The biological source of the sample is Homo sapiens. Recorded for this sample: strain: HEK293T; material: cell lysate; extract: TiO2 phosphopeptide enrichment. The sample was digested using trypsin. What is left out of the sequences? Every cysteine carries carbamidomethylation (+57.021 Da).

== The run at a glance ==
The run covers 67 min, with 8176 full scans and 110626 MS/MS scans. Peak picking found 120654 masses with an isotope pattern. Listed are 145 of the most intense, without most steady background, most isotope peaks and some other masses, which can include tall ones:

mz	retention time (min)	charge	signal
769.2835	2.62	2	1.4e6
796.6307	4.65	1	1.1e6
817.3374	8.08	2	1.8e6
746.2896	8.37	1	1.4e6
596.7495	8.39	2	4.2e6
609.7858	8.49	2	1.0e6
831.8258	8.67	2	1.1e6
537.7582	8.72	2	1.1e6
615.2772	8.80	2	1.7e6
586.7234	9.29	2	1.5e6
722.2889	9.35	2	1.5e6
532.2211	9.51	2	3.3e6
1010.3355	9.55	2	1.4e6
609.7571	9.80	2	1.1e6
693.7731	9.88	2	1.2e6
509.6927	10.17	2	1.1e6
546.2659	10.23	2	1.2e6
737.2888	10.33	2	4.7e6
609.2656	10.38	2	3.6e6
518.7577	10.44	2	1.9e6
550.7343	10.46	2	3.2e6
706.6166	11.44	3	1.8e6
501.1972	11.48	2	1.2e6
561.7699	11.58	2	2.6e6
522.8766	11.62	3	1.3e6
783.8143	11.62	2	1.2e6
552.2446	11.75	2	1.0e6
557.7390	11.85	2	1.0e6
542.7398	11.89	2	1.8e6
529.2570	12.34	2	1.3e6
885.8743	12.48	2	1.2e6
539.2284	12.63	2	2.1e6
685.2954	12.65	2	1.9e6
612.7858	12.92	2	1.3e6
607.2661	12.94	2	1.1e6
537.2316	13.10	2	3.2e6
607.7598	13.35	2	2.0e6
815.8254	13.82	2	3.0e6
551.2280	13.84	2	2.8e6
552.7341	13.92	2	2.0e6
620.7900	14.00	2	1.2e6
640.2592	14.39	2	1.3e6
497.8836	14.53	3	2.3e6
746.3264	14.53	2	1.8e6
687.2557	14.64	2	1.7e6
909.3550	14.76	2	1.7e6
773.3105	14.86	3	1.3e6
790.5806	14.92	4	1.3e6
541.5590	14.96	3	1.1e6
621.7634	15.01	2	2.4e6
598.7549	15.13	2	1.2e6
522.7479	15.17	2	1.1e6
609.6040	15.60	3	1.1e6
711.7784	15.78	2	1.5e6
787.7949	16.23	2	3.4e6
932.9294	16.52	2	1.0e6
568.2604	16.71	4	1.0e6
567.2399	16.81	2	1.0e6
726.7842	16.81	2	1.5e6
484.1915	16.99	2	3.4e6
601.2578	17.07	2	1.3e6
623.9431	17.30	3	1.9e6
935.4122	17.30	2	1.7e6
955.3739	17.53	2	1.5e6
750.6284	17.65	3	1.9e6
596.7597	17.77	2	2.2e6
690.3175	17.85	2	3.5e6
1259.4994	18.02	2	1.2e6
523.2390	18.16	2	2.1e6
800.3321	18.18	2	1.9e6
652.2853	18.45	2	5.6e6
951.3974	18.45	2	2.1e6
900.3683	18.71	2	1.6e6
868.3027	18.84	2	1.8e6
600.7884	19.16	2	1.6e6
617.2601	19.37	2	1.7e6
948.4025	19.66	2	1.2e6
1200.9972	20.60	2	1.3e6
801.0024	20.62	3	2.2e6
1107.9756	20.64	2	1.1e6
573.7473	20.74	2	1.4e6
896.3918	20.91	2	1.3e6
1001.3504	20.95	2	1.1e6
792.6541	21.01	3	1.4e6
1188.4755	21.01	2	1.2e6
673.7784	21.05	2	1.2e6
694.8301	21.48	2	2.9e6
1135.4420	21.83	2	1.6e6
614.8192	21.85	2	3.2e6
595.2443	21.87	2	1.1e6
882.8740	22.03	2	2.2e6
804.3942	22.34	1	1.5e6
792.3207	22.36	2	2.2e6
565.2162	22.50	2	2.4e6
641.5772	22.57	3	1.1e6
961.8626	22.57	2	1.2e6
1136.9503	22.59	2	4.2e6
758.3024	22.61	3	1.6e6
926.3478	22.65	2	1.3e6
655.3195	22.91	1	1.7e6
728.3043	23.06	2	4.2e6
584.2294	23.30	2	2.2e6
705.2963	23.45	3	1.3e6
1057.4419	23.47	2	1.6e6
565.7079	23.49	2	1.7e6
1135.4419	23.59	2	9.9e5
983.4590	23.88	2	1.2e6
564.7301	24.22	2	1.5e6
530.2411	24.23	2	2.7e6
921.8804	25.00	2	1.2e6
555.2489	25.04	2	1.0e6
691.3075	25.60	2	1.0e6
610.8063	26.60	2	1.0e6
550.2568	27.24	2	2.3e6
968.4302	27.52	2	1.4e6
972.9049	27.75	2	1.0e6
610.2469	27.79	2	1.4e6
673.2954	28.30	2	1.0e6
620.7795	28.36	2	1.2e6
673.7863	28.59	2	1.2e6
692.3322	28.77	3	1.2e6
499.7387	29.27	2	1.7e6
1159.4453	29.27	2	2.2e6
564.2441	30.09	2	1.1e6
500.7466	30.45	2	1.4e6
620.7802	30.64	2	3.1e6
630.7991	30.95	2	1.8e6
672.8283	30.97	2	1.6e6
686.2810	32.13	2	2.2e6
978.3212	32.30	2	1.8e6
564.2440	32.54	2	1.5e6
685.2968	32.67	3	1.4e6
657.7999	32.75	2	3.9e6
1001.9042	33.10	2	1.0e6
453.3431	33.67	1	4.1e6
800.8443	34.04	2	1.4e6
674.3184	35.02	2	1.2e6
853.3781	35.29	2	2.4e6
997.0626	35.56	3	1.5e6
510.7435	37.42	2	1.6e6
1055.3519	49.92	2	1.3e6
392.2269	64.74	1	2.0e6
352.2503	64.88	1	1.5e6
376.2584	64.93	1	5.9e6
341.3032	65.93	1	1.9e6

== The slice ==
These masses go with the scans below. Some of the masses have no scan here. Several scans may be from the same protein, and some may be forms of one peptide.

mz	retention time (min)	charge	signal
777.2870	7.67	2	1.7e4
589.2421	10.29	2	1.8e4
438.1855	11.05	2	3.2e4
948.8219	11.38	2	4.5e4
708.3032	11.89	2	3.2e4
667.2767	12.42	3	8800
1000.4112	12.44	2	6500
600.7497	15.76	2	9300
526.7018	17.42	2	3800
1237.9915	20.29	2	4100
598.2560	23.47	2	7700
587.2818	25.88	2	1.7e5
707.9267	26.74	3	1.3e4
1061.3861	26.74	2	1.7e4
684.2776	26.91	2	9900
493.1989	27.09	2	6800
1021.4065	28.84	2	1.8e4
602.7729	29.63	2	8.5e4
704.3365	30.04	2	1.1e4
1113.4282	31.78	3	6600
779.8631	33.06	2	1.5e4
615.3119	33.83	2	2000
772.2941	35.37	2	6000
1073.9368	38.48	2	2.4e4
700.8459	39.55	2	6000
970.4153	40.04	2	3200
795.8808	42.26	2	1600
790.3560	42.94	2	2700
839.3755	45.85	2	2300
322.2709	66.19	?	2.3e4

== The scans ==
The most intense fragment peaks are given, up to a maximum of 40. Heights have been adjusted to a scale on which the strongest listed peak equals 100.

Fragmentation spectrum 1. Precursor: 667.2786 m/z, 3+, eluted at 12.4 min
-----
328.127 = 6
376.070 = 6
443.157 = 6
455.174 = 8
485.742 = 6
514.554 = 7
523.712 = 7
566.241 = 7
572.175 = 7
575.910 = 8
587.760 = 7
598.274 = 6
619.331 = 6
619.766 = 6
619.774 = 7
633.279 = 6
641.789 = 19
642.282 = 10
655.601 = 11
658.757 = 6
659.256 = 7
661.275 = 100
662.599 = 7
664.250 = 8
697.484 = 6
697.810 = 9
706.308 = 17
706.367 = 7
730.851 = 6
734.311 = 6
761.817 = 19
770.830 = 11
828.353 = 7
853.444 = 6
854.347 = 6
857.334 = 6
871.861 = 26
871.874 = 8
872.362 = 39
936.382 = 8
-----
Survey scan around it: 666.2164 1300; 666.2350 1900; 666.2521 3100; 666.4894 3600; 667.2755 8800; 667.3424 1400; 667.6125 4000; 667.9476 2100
Sequences that fit:
- QESDEESRPQNANY(+79.97)PR (prob. 90%)
Source protein: Transcription intermediary factor 1-alpha (TRIM24, O15164)
What each peak is:
precursor-H2O 3+ 661.275
y14 2+ isotope 872.362
y14 2+ 871.861
y12-H2O 2+ 761.817
y10 2+ 641.789
y11 2+ 706.308
y12 2+ 770.830
y15 2+ 936.382
b5-NH3 572.175
y13 2+ 828.353
b13-H2O 2+ 734.311
y10-NH3 2+ 633.279
y9 2+ 598.274

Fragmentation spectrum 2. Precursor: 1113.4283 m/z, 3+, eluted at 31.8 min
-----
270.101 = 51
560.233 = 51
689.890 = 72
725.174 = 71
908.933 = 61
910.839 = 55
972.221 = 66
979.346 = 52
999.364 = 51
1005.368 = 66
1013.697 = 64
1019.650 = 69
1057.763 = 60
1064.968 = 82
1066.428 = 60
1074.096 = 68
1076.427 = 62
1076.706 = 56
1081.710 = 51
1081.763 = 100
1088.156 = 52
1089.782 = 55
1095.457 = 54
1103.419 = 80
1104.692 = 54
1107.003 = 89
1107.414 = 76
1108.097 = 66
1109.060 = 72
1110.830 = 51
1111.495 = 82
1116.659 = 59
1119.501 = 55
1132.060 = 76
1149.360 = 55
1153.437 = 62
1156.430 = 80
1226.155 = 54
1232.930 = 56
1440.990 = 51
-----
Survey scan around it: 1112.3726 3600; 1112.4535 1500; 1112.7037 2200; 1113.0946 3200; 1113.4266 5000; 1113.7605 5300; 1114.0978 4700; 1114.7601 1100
Sequences that fit: none found

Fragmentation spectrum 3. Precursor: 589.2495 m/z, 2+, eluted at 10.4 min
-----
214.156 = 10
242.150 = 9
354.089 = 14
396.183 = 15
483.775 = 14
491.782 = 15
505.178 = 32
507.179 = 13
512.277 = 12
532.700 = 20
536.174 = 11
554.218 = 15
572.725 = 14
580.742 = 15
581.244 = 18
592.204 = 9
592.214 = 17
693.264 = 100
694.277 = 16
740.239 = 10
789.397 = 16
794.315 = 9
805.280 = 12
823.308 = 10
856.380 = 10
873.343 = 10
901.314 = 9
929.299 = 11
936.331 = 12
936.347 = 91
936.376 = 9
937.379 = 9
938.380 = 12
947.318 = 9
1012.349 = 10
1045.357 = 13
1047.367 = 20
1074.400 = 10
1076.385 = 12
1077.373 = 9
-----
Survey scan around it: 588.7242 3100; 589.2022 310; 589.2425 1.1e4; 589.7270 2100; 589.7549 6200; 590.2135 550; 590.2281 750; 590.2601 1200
Sequences that fit:
- LQNETSY(+79.97)SR (prob. 99%)
Source protein: DDB1- and CUL4-associated factor 12 (DCAF12, Q5T6F0)
What each peak is:
y5 693.264
y7 936.347
y3 505.178
y8-NH3 1047.367
y8 2+ 532.700
precursor-NH3 2+ isotope 581.244
y4 592.214
precursor-NH3 2+ 580.742
y6-NH3 805.280
a2 214.156
b2 242.150

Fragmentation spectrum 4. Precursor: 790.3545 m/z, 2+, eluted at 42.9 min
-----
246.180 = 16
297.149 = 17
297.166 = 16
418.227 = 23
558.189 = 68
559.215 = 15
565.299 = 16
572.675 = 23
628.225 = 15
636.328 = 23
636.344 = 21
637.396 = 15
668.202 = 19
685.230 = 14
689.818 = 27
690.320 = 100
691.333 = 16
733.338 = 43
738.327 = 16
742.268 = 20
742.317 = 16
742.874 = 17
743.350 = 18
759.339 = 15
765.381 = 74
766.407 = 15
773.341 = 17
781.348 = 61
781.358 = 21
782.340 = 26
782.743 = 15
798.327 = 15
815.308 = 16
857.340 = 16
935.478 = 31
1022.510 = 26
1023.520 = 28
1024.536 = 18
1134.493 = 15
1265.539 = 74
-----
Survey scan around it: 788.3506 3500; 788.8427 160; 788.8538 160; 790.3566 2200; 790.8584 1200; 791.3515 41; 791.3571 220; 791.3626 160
Sequences that fit:
- NSIY(+79.97)SGLEAFGDVK (prob. 99%)
Source protein: Hydroxymethylglutaryl-CoA synthase, cytoplasmic (HMGCS1, Q01581)
What each peak is:
y7 765.381
y11 1265.539
b4 558.189
precursor-H2O 2+ 781.348
y13 2+ 733.338
y9 935.478
y10 isotope 1023.520
y12 2+ 689.818
y10 1022.510
y4 418.227
y6 636.328
y5 565.299
y2 246.180
b6-NH3 685.230

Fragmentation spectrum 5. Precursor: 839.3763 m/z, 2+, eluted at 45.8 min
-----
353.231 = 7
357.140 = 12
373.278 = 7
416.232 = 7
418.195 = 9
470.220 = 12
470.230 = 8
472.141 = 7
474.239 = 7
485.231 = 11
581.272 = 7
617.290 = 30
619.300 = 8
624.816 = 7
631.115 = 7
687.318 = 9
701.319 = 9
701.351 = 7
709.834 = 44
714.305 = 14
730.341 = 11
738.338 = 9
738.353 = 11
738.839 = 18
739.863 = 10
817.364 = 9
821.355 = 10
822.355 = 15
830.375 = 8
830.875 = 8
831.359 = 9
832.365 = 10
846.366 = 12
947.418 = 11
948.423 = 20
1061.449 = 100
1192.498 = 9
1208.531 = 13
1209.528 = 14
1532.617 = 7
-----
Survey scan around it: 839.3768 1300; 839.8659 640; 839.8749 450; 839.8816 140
Sequences that fit:
- DSGPLFNTDY(+79.97)DILK (prob. 99%)
Source protein: DNA polymerase delta subunit 3 (POLD3, Q15054)
What each peak is:
y8 1061.449
y11 2+ 709.834
b6 617.290
b7-NH3 714.305
y9 isotope 1209.528
y9 1208.531
y6 846.366
b4 357.140
b5 470.220
b9 947.418
y12 2+ 738.338
y11-NH3 2+ 701.319
precursor-NH3 2+ 830.875
precursor-H2O 2+ 830.375
y3 373.278

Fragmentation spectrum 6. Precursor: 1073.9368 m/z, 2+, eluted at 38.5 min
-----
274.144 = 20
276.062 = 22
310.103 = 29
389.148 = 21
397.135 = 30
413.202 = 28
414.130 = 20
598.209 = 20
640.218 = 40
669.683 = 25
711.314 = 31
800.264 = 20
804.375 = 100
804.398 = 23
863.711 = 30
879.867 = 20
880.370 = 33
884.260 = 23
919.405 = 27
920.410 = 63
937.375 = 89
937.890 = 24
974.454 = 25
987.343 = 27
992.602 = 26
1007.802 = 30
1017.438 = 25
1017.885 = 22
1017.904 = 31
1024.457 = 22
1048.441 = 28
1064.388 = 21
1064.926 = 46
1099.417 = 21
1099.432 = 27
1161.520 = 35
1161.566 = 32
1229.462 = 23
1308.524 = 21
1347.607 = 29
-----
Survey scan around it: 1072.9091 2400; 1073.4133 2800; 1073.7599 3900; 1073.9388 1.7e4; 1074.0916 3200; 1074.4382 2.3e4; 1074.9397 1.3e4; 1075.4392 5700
Sequences that fit:
- ICDPY(+79.97)AWLEDPDSEQTK (prob. 90%)
Source protein: Prolyl endopeptidase (PREP, P48147)
What each peak is:
y7 804.375
y15 2+ 937.375
precursor-H2O 2+ 1064.926
y10 1161.520
y14 2+ isotope 880.370
y11 1347.607
y9 1048.441
b8 1099.432
y8 919.405
b3 389.148
b6 800.264
y14 2+ 879.867
int. PY(+79.97)AW 598.209

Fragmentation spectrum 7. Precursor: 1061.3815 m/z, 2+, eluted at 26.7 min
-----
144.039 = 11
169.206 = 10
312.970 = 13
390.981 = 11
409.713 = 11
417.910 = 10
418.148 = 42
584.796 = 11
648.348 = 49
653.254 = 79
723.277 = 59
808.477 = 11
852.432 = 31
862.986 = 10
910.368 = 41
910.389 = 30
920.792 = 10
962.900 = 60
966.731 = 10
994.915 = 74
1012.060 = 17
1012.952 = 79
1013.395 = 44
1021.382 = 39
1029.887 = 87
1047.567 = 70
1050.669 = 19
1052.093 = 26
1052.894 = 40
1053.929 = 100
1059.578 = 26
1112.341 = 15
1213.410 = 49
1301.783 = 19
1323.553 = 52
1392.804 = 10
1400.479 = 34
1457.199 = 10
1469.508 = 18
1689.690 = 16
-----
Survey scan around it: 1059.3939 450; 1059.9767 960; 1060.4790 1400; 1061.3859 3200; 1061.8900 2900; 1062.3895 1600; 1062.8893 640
Sequences that fit:
- Y(+79.97)TIGHAWTTDY(+79.97)GCSDSK (prob. 80%)
- YT(+79.97)IGHAWTTDY(+79.97)GCSDSK (prob. 10%)
The peaks do not settle the modification site.
Source protein: Prolyl endopeptidase (PREP, P48147)
What each peak is, assuming the first:
y6 653.254
b6 723.277
y10 1213.410
precursor-NH3 2+ 1052.894
b11 1469.508
y9 1112.341

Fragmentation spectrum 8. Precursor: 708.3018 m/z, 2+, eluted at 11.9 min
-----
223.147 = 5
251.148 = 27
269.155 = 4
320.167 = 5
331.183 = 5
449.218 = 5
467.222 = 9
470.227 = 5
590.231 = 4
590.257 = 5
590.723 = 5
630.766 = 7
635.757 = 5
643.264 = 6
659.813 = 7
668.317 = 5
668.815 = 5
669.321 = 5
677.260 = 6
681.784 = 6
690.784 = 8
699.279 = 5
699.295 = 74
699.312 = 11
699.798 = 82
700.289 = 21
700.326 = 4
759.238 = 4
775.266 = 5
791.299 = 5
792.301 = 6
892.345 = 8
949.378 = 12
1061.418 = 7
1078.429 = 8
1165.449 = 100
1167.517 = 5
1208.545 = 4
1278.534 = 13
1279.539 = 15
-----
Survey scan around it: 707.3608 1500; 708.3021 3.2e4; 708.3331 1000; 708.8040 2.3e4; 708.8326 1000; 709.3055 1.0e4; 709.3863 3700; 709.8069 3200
Sequences that fit:
- HLSEGTNSY(+79.97)ATR (prob. 99%)
Source protein: MORC family CW-type zinc finger protein 3 (MORC3, Q14149)
What each peak is:
y10 1165.449
precursor-NH3 2+ 699.798
precursor-H2O 2+ 699.295
b2 251.148
y11 isotope 1279.539
y11 1278.534
y8 949.378
b4 467.222
y9 1078.429
y7 892.345
y11-H2O 2+ 630.766
y5 677.260
y6 791.299
b4-H2O 449.218
b3-H2O 320.167
y4 590.231

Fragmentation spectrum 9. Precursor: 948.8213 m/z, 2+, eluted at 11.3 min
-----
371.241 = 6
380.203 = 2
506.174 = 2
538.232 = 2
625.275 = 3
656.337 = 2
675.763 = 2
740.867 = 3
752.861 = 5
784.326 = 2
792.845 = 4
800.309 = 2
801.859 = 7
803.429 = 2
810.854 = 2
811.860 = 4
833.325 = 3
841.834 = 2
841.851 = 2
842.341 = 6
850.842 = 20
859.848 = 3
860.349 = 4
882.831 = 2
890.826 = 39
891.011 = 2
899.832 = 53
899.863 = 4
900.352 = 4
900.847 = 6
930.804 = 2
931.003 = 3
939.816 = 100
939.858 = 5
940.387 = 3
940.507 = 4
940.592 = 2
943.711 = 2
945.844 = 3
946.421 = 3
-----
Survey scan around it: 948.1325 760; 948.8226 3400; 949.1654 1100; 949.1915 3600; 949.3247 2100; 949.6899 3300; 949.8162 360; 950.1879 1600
Sequences that fit:
- EAS(+79.97)RES(+79.97)S(+79.97)RDTS(+79.97)PVR (prob. 50%)
Source protein: CLIP-associating protein 2 (CLASP2, O75122), if the peptide is right
What each peak is:
precursor-H2O 2+ 939.816
precursor-H3PO4 2+ 899.832
y3 371.241
y6-H3PO4 656.337
b4-H2O 506.174
y4 538.232

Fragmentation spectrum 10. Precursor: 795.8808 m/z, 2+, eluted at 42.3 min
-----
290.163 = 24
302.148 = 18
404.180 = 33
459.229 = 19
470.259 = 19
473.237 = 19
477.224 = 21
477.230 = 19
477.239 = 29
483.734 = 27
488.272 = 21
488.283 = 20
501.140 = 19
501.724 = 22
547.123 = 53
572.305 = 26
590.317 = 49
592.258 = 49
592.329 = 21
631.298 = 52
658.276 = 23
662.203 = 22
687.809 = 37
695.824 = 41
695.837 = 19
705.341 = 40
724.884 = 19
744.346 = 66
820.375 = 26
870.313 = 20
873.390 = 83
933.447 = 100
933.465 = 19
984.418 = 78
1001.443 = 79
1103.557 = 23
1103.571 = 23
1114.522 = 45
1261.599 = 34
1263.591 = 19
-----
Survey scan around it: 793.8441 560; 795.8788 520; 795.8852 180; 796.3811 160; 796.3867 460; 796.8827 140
Sequences that fit:
- TVEFLQEY(+79.97)IVNR (prob. 99%)
Source protein: A-kinase anchor protein 8 (AKAP8, O43823)
What each peak is:
y6 873.390
y7 1001.443
y7-NH3 984.418
y5 744.346
y9 2+ 631.298
b5 590.317
y8 1114.522
y10 2+ 695.824
y9 1261.599
b5-H2O 572.305
b4 477.230
b4-H2O 459.229
int. QEY(+79.97) 501.140

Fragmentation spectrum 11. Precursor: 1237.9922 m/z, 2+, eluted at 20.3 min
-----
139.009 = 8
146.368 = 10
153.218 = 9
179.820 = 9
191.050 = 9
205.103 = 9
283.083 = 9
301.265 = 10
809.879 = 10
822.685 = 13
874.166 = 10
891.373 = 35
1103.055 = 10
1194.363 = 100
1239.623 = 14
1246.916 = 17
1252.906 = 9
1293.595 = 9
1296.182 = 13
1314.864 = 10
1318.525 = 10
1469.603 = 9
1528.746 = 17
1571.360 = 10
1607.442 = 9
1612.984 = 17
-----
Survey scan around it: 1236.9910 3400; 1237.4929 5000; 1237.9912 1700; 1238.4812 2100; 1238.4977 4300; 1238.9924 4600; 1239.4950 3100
Sequences that fit: none found

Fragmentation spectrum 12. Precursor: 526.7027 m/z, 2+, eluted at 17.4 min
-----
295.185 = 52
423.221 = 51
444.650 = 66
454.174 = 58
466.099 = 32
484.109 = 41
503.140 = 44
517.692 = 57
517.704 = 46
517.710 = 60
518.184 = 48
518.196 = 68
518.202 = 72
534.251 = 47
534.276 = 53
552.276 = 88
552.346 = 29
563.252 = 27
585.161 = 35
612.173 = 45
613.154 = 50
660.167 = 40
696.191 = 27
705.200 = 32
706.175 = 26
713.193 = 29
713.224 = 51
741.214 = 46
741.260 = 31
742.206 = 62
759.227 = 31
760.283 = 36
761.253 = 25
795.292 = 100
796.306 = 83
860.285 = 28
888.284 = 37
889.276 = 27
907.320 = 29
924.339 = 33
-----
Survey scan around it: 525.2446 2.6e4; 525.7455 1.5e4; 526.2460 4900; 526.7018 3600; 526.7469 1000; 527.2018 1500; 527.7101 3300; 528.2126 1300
Sequences that fit:
- QEY(+79.97)EEFK (prob. 99%)
Source protein: Kinesin-like protein KIF15 (KIF15, Q9NS87)
What each peak is:
y5 795.292
y4 552.276
b5-NH3 742.206
precursor-H2O 2+ 517.692
y3 423.221
b4-NH3 613.154
precursor-NH3 2+ 518.184
y4-H2O 534.251
b5-H2O 741.214
b4-H2O 612.173
b3-NH3 484.109
b6-H2O 888.284
y6 924.339
b5 759.227
y6-NH3 907.320
b6-NH3 889.276

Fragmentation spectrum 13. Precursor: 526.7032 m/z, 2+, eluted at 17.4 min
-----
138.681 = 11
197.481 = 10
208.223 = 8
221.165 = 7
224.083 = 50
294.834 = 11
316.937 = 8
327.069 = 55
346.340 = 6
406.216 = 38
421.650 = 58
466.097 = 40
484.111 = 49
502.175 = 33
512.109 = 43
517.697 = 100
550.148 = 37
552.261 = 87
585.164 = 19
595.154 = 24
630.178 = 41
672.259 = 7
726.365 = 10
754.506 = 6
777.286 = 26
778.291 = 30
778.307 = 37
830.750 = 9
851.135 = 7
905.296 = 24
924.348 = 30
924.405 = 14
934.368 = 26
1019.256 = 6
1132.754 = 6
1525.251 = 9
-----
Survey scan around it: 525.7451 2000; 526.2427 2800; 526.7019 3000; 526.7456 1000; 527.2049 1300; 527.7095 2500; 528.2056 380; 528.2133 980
Sequences that fit:
- QEY(+79.97)EEFK (prob. 90%)
Source protein: Kinesin-like protein KIF15 (KIF15, Q9NS87)
What each peak is:
precursor-H2O 2+ 517.697
y4 552.261
b3-NH3 484.111
b4 630.178
y6 924.348
y5-H2O 777.286

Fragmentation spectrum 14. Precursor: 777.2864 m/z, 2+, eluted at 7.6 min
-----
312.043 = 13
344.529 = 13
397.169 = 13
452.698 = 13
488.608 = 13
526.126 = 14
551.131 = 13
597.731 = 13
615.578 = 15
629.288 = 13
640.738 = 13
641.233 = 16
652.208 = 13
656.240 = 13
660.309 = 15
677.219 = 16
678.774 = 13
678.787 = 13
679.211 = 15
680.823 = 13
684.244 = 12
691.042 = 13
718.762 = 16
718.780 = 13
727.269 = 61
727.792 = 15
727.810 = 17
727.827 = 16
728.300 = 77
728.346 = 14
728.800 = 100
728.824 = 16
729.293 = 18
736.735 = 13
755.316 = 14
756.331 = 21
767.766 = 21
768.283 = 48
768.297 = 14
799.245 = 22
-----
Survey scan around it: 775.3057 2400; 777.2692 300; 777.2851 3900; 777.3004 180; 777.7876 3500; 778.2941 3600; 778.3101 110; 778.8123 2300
Sequences that fit:
- GSEKS(+79.97)DDNSYDEK (prob. 55%)
Source protein: Serine--tRNA ligase, cytoplasmic (SARS1, P49591), if the peptide is right
What each peak is:
precursor-H3PO4 2+ isotope 728.800
precursor-H3PO4 2+ 728.300
precursor-H2O 2+ 768.283
b7 799.245
y6 755.316
y10 2+ 640.738

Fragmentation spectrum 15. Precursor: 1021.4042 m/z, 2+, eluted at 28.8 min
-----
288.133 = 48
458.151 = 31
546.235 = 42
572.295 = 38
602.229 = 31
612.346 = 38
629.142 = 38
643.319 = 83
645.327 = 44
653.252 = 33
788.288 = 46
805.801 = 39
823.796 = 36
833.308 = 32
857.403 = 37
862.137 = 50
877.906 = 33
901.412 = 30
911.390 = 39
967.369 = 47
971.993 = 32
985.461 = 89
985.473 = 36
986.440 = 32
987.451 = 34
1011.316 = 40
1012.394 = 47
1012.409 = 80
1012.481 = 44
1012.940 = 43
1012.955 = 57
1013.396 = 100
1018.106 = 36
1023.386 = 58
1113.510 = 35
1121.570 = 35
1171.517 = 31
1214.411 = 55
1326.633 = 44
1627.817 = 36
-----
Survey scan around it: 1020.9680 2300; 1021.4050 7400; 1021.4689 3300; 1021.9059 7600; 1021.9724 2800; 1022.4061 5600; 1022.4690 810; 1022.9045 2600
Sequences that fit:
- YTIGHAWTTDY(+79.97)GCSDSK (prob. 40%)
- YTIGHAWT(+79.97)TDYGCSDSK (prob. 15%)
- YTIGHAWTT(+79.97)DYGCSDSK (prob. 5%)
The peaks do not settle the modification site.
Source protein: Prolyl endopeptidase (PREP, P48147), if the peptide is right
What each peak is, assuming the first:
b6 643.319
precursor-H2O 2+ 1012.394
y8 1011.316
y14-H2O 2+ 823.796
y6 653.252

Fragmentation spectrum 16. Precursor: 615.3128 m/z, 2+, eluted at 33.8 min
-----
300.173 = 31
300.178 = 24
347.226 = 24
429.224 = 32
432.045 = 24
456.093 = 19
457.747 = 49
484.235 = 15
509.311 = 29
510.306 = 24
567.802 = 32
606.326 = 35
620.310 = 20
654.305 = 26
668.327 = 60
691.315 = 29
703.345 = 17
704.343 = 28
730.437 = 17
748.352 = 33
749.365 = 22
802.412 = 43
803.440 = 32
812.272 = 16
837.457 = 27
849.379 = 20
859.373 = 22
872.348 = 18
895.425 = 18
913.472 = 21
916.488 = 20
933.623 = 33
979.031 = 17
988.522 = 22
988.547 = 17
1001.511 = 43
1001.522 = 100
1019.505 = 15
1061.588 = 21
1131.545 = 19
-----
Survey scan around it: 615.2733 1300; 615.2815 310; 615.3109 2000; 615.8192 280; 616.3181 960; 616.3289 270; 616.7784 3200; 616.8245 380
Sequences that fit:
- VEAQVY(+79.97)ILSK (prob. 85%)
Source protein: Elongation factor Tu, mitochondrial (TUFM, P49411)
What each peak is:
y8 1001.511
y6 802.412
y3 347.226
y5 703.345

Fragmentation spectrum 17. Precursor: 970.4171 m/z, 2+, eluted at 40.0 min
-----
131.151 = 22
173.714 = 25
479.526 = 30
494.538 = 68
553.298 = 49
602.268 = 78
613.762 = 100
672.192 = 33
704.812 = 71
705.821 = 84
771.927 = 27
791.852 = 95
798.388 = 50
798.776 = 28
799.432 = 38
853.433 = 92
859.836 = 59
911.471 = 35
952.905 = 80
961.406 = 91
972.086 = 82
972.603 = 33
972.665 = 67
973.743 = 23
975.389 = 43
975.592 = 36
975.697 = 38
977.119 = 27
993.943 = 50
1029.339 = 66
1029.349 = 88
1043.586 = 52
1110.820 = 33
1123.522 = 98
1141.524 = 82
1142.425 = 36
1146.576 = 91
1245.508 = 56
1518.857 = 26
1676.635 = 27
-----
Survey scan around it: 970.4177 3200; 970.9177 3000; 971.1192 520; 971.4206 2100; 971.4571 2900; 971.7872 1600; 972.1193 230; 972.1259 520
Sequences that fit:
- GWDSSHEDDLPVY(+79.97)LAR (prob. 70%)
Source protein: Isoform LCRMP-4 of Dihydropyrimidinase-related protein 3 (DPYSL3, Q14195-2), if the peptide is right
What each peak is:
y9-H2O 1123.522
precursor-H2O 2+ 961.406
b9 1029.349
y9 1141.524
y4 602.268
y6 798.388
b10 1142.425
y7 911.471

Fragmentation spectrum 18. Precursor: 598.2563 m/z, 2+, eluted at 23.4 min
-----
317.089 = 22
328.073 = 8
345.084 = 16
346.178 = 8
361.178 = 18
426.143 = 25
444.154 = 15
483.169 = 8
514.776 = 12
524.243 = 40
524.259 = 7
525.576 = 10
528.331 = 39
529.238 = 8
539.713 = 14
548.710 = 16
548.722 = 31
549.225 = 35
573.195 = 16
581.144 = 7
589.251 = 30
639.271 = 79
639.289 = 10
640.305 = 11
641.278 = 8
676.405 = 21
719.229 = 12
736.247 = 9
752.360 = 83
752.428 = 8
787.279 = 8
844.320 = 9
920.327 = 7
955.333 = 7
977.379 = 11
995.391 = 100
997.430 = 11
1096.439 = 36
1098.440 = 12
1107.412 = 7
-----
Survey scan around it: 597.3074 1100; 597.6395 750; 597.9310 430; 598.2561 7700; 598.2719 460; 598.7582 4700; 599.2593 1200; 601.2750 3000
Sequences that fit:
- VTY(+79.97)IDYEGR (prob. 99%)
Source protein: Cleavage and polyadenylation specificity factor subunit 2 (CPSF2, Q9P2I0)
What each peak is:
y7 995.391
y6 752.360
y5 639.271
y4 524.243
y8 1096.439
y8 2+ isotope 549.225
y8 2+ 548.722
precursor-H2O 2+ 589.251
b3-H2O 426.143
int. TY(+79.97)-CO 317.089
int. TY(+79.97)ID 573.195
int. TY(+79.97) 345.084
b3 444.154
y8-H2O 2+ 539.713
y7-H2O 977.379

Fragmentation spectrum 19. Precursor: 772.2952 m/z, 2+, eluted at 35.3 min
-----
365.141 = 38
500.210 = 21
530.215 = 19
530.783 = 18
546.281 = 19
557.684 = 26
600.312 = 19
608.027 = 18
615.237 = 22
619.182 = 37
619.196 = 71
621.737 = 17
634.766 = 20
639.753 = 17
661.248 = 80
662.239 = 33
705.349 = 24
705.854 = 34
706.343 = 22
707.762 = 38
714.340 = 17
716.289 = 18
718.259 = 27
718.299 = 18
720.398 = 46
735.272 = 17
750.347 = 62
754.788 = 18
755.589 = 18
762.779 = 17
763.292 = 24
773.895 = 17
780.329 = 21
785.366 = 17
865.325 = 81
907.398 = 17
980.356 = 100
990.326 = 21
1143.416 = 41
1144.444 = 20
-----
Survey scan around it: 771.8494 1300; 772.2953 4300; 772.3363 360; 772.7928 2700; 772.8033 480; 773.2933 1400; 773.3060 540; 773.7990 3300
Sequences that fit:
- EPSSYDFVYHY(+79.97)G (prob. 70%)
- EPSSYDFVY(+79.97)HYG (prob. 30%)
The peaks do not settle the modification site.
Source protein: Engulfment and cell motility protein 2 (ELMO2, Q96JJ3)
What each peak is, assuming the first:
y7 980.356
y6 865.325
b6-H2O 661.248
y4 619.196
y8 1143.416
y11 2+ 707.762
y5 718.259
precursor-H2O 2+ 763.292

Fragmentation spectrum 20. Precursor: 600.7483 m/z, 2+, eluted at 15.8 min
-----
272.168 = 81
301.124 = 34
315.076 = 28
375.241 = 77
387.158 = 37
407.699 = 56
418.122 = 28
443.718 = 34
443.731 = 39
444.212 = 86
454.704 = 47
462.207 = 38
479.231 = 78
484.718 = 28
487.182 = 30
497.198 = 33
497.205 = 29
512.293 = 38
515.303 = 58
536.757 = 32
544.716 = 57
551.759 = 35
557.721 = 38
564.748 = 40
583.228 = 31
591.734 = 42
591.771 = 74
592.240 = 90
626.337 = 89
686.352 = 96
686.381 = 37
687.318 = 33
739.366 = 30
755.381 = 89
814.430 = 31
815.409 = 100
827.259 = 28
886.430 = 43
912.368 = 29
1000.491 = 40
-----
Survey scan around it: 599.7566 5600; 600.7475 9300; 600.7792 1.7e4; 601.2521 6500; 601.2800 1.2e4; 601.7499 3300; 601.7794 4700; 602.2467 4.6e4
Sequences that fit:
- Y(+79.97)AMENHSLR (prob. 99%)
Source protein: Kinesin-like protein KIF15 (KIF15, Q9NS87)
What each peak is:
precursor-NH3 2+ 592.240
y6 755.381
y5 626.337
y8 2+ 479.231
y3 375.241
y7 886.430
precursor-H2O 2+ 591.734
y4 512.293
precursor-H3PO4 2+ 551.759
y7 2+ 443.718
b2 315.076
a3 418.122

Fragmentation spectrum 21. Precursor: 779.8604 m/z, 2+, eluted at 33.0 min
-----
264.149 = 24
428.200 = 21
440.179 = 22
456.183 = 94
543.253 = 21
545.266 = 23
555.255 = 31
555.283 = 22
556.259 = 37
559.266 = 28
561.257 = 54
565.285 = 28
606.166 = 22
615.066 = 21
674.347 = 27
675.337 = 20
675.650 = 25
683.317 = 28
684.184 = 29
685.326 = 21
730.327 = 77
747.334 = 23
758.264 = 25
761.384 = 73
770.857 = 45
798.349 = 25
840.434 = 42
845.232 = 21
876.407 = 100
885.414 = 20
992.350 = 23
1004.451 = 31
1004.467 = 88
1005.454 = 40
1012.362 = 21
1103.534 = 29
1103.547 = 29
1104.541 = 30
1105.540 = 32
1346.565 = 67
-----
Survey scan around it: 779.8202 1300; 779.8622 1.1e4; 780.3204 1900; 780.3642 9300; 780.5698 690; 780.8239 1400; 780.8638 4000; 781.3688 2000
Sequences that fit:
- VLY(+79.97)VQDSLEGEAR (prob. 99%)
Source protein: Prolyl endopeptidase (PREP, P48147)
What each peak is:
y8 876.407
y9 1004.467
y12 2+ 730.327
y7 761.384
y11 1346.565
precursor-H2O 2+ 770.857
y10 2nd isotope 1105.540
b4 555.255
y10 isotope 1104.541
y10 1103.534
b5 683.317
y6 674.347
b6 798.349
y5-H2O 543.253
a3 428.200

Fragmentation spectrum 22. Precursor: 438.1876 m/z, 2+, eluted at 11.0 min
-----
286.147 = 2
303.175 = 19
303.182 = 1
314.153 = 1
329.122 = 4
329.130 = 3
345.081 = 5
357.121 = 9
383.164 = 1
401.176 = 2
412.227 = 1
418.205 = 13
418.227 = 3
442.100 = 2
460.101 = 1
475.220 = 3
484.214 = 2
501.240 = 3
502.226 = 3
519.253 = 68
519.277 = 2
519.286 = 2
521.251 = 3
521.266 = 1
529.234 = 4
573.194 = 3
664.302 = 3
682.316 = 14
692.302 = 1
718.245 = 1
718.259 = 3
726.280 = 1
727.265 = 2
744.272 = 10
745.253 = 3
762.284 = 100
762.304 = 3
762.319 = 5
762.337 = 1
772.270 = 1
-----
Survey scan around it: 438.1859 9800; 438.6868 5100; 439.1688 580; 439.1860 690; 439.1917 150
Sequences that fit:
- IY(+79.97)TDAGR (prob. 99%)
Source protein: DNA-directed RNA polymerase II subunit RPB2 (POLR2B, P30876)
What each peak is:
y6 762.284
y5 519.253
y3 303.175
y4 418.205
y6-H2O 744.272
b2 357.121
y5-NH3 502.226
y5-H2O 501.240
y6-NH3 745.253
b4 573.194
a2 329.130
y3-NH3 286.147
y4-NH3 401.176

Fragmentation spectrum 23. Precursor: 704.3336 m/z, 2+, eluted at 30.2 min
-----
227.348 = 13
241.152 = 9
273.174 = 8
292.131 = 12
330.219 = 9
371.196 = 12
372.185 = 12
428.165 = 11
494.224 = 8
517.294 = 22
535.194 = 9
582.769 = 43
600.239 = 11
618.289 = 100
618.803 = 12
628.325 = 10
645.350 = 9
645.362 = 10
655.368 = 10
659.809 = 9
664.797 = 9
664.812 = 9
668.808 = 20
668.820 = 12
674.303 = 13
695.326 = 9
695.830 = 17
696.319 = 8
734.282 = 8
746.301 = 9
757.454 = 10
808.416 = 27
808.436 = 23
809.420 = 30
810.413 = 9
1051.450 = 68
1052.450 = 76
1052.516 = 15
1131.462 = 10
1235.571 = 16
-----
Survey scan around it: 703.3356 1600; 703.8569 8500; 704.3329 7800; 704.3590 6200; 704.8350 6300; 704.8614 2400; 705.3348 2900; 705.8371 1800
Sequences that fit:
- ATALY(+79.97)YQQELK (prob. 99%)
Source protein: GRIP and coiled-coil domain-containing protein 1 (GCC1, Q96CN9)
What each peak is:
y9 2+ 618.289
y7 isotope 1052.450
y7 1051.450
y8 2+ 582.769
y6 808.416
y4 517.294
y10 2+ 668.808
precursor-NH3 2+ 695.830
y9 1235.571
int. YQ 292.131
b5 600.239
y5-NH3 628.325
y5 645.362
precursor-H2O 2+ 695.326
y10-H2O 2+ 659.809

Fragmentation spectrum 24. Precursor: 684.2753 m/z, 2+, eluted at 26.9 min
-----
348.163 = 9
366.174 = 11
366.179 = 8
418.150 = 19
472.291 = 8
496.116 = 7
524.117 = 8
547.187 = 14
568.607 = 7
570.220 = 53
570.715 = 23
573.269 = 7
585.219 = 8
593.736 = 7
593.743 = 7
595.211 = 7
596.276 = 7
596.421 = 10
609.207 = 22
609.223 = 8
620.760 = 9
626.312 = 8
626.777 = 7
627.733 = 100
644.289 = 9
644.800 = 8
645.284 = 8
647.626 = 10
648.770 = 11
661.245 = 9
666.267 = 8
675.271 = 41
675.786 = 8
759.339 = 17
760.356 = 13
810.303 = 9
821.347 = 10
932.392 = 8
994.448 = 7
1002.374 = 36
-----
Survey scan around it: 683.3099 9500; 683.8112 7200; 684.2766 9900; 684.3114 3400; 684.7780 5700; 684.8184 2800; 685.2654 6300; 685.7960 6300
Sequences that fit:
- IDHY(+79.97)VLEY(+79.97)R (prob. 99%)
Source protein: Fibronectin type III and SPRY domain-containing protein 1 (FSD1, Q9BTV5)
What each peak is:
y8 2+ 627.733
y7 2+ 570.220
precursor-H2O 2+ 675.271
y6 1002.374
b4 609.207
y2 418.150
y5 759.339
y3 547.187
b3-H2O 348.163
b7-H2O 932.392
b3 366.179

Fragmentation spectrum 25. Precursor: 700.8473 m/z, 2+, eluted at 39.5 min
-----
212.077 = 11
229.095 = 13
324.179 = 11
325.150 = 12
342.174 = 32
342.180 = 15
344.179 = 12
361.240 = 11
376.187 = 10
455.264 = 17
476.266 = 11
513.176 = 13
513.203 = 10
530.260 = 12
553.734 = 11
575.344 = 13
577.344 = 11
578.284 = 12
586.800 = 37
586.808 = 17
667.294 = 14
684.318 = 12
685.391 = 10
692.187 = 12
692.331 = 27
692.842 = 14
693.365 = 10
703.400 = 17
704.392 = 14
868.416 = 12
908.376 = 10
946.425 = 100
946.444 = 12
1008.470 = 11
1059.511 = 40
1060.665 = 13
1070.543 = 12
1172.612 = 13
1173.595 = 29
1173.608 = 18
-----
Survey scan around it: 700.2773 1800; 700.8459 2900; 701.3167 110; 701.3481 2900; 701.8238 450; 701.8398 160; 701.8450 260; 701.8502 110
Sequences that fit:
- NNLIY(+79.97)QVDTLK (prob. 99%)
Source protein: Leucine-rich repeat flightless-interacting protein 2 (LRRFIP2, Q9Y608)
What each peak is:
y7 946.425
y8 1059.511
y9 2+ 586.800
precursor-NH3 2+ 692.331
y9 isotope 1173.608
y6 703.400
b4 455.264
b3 342.180
b2 229.095
y5 575.344
y9 1172.612
y8 2+ 530.260
b3-NH3 325.150
y9-NH3 2+ 578.284
y4 476.266
y3 361.240
b7-NH3 908.376
y6-H2O 685.391

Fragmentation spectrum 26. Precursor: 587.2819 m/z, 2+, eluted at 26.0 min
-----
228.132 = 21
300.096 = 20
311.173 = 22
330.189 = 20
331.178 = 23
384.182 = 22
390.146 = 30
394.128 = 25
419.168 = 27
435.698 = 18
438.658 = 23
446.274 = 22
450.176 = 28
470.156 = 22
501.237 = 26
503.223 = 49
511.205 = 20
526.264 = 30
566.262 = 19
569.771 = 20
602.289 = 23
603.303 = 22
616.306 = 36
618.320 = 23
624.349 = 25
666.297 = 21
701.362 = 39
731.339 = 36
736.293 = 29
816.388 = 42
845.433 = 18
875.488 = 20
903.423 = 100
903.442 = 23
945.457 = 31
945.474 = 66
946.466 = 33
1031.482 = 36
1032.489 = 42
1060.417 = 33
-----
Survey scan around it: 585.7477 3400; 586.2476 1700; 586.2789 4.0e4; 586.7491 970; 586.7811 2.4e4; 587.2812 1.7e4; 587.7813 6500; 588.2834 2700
Sequences that fit:
- AAGASDVVLY(+79.97)K (prob. 99%)
Source protein: Phenylalanine--tRNA ligase beta subunit (FARSB, Q9NSD9)
What each peak is:
y7 903.423
y3 503.223
y9 isotope 1032.489
y6 816.388
y5 701.362
y9 1031.482
y2 390.146
y4 602.289

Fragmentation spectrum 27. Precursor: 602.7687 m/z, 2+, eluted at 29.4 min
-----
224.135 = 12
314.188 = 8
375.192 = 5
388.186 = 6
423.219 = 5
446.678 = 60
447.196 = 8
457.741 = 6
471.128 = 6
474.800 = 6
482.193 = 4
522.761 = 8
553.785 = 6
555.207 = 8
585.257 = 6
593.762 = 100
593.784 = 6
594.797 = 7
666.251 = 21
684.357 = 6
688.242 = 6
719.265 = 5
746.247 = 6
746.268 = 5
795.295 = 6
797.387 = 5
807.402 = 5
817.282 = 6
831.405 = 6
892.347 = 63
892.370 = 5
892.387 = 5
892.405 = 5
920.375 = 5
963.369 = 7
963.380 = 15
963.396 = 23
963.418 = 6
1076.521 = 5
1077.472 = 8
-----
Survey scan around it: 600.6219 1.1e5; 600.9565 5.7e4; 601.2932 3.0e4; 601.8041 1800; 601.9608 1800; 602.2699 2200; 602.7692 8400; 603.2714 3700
Sequences that fit:
- QIAPEY(+79.97)FEK (prob. 99%)
Source protein: Protein DENND6A (DENND6A, Q8IWF6)
What each peak is:
precursor-H2O 2+ 593.762
y6 892.347
y6 2+ 446.678
y4 666.251
y7 963.380
precursor-H3PO4 2+ 553.785
y5 795.295
y3 423.219
y7 2+ 482.193

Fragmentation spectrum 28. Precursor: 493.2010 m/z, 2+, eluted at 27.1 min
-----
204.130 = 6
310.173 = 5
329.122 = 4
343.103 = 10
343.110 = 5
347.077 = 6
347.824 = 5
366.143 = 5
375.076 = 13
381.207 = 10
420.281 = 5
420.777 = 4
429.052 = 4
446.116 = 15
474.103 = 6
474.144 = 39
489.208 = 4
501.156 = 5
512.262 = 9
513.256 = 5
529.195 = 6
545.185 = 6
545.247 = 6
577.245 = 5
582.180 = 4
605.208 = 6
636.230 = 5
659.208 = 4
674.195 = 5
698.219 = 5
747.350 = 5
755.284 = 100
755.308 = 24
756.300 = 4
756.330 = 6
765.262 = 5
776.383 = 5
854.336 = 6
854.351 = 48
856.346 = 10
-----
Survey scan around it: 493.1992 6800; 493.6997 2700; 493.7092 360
Sequences that fit:
- MVY(+79.97)MAYK (prob. 98%)
Source protein: Isoform LCRMP-4 of Dihydropyrimidinase-related protein 3 (DPYSL3, Q14195-2) (or a close relative)
What each peak is:
y5 755.284
y6 854.351
b3 474.144
int. Y(+79.97)MA 446.116
int. Y(+79.97)M 375.076
y3 381.207
int. VY(+79.97) 343.103
y4 512.262
int. VY(+79.97)MA 545.185
y2 310.173

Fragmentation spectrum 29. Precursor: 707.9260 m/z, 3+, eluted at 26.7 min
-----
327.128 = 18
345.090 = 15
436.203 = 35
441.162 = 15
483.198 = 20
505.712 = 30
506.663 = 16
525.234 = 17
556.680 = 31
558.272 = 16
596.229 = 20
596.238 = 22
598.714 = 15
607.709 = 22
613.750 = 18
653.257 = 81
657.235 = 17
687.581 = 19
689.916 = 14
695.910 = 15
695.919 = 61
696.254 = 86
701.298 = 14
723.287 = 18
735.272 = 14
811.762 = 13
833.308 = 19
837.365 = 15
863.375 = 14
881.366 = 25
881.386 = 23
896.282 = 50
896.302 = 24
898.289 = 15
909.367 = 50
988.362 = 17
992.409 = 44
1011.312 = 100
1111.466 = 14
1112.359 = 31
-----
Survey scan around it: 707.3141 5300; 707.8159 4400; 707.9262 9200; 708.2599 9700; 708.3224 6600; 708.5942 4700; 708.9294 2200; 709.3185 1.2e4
Sequences that fit:
- Y(+79.97)TIGHAWTTDY(+79.97)GCSDSK (prob. 99%)
Source protein: Prolyl endopeptidase (PREP, P48147)
What each peak is:
y8 1011.312
y6 653.257
y7 896.282
b7 909.367
b8-H2O 992.409
y4 436.203
y9 2+ 556.680
y9 1112.359
b8 2+ 505.712
y5 596.238
b6 723.287
y6 2+ 327.128
b10 2+ 613.750
b2 345.090
b9 1111.466
b11 2+ 735.272

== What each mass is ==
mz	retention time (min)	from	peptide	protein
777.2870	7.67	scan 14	GSEKS(+79.97)DDNSYDEK (uncertain)	SARS1, if the peptide is right
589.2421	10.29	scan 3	LQNETSY(+79.97)SR	DCAF12
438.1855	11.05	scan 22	IY(+79.97)TDAGR	POLR2B
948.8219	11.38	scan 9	EAS(+79.97)RES(+79.97)S(+79.97)RDTS(+79.97)PVR (uncertain)	CLASP2, if the peptide is right
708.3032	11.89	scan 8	HLSEGTNSY(+79.97)ATR	MORC3
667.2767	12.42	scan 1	QESDEESRPQNANY(+79.97)PR	TRIM24
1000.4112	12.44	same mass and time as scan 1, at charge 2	QESDEESRPQNANY(+79.97)PR	TRIM24
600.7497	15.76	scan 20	Y(+79.97)AMENHSLR	KIF15
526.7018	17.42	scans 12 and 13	QEY(+79.97)EEFK	KIF15
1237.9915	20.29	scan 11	unlabelled	-
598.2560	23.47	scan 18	VTY(+79.97)IDYEGR	CPSF2
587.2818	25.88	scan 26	AAGASDVVLY(+79.97)K	FARSB
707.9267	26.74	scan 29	Y(+79.97)TIGHAWTTDY(+79.97)GCSDSK	PREP
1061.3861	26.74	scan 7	Y(+79.97)TIGHAWTTDY(+79.97)GCSDSK (site uncertain)	PREP
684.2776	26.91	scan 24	IDHY(+79.97)VLEY(+79.97)R	FSD1
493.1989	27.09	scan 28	MVY(+79.97)MAYK	DPYSL3 (or a close relative)
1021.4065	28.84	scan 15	YTIGHAWTTDY(+79.97)GCSDSK (only a guess)	PREP, if the peptide is right
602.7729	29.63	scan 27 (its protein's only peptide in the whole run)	QIAPEY(+79.97)FEK	DENND6A (rests on one peptide)
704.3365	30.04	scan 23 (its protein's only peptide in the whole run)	ATALY(+79.97)YQQELK	GCC1 (rests on one peptide)
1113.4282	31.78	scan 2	unlabelled	-
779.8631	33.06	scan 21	VLY(+79.97)VQDSLEGEAR	PREP
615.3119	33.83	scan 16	VEAQVY(+79.97)ILSK	TUFM
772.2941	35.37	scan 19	EPSSYDFVYHY(+79.97)G (site uncertain)	ELMO2
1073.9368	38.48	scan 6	ICDPY(+79.97)AWLEDPDSEQTK	PREP
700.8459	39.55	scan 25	NNLIY(+79.97)QVDTLK	LRRFIP2
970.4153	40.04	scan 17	GWDSSHEDDLPVY(+79.97)LAR (uncertain)	DPYSL3, if the peptide is right
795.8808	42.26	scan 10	TVEFLQEY(+79.97)IVNR	AKAP8
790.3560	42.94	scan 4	NSIY(+79.97)SGLEAFGDVK	HMGCS1
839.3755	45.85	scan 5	DSGPLFNTDY(+79.97)DILK	POLD3
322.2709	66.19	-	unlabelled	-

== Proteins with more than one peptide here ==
- Scans 6, 7, 21 and 29: 3 peptides of Prolyl endopeptidase (PREP, P48147). These scans cover residues 24-40, 99-111 and 589-605 of its 710 residues. Scan 15 may belong here too.
- Scans 12, 13 and 20: 2 peptides of Kinesin-like protein KIF15 (KIF15, Q9NS87). These scans cover residues 513-521 and 600-606 of its 1388 residues.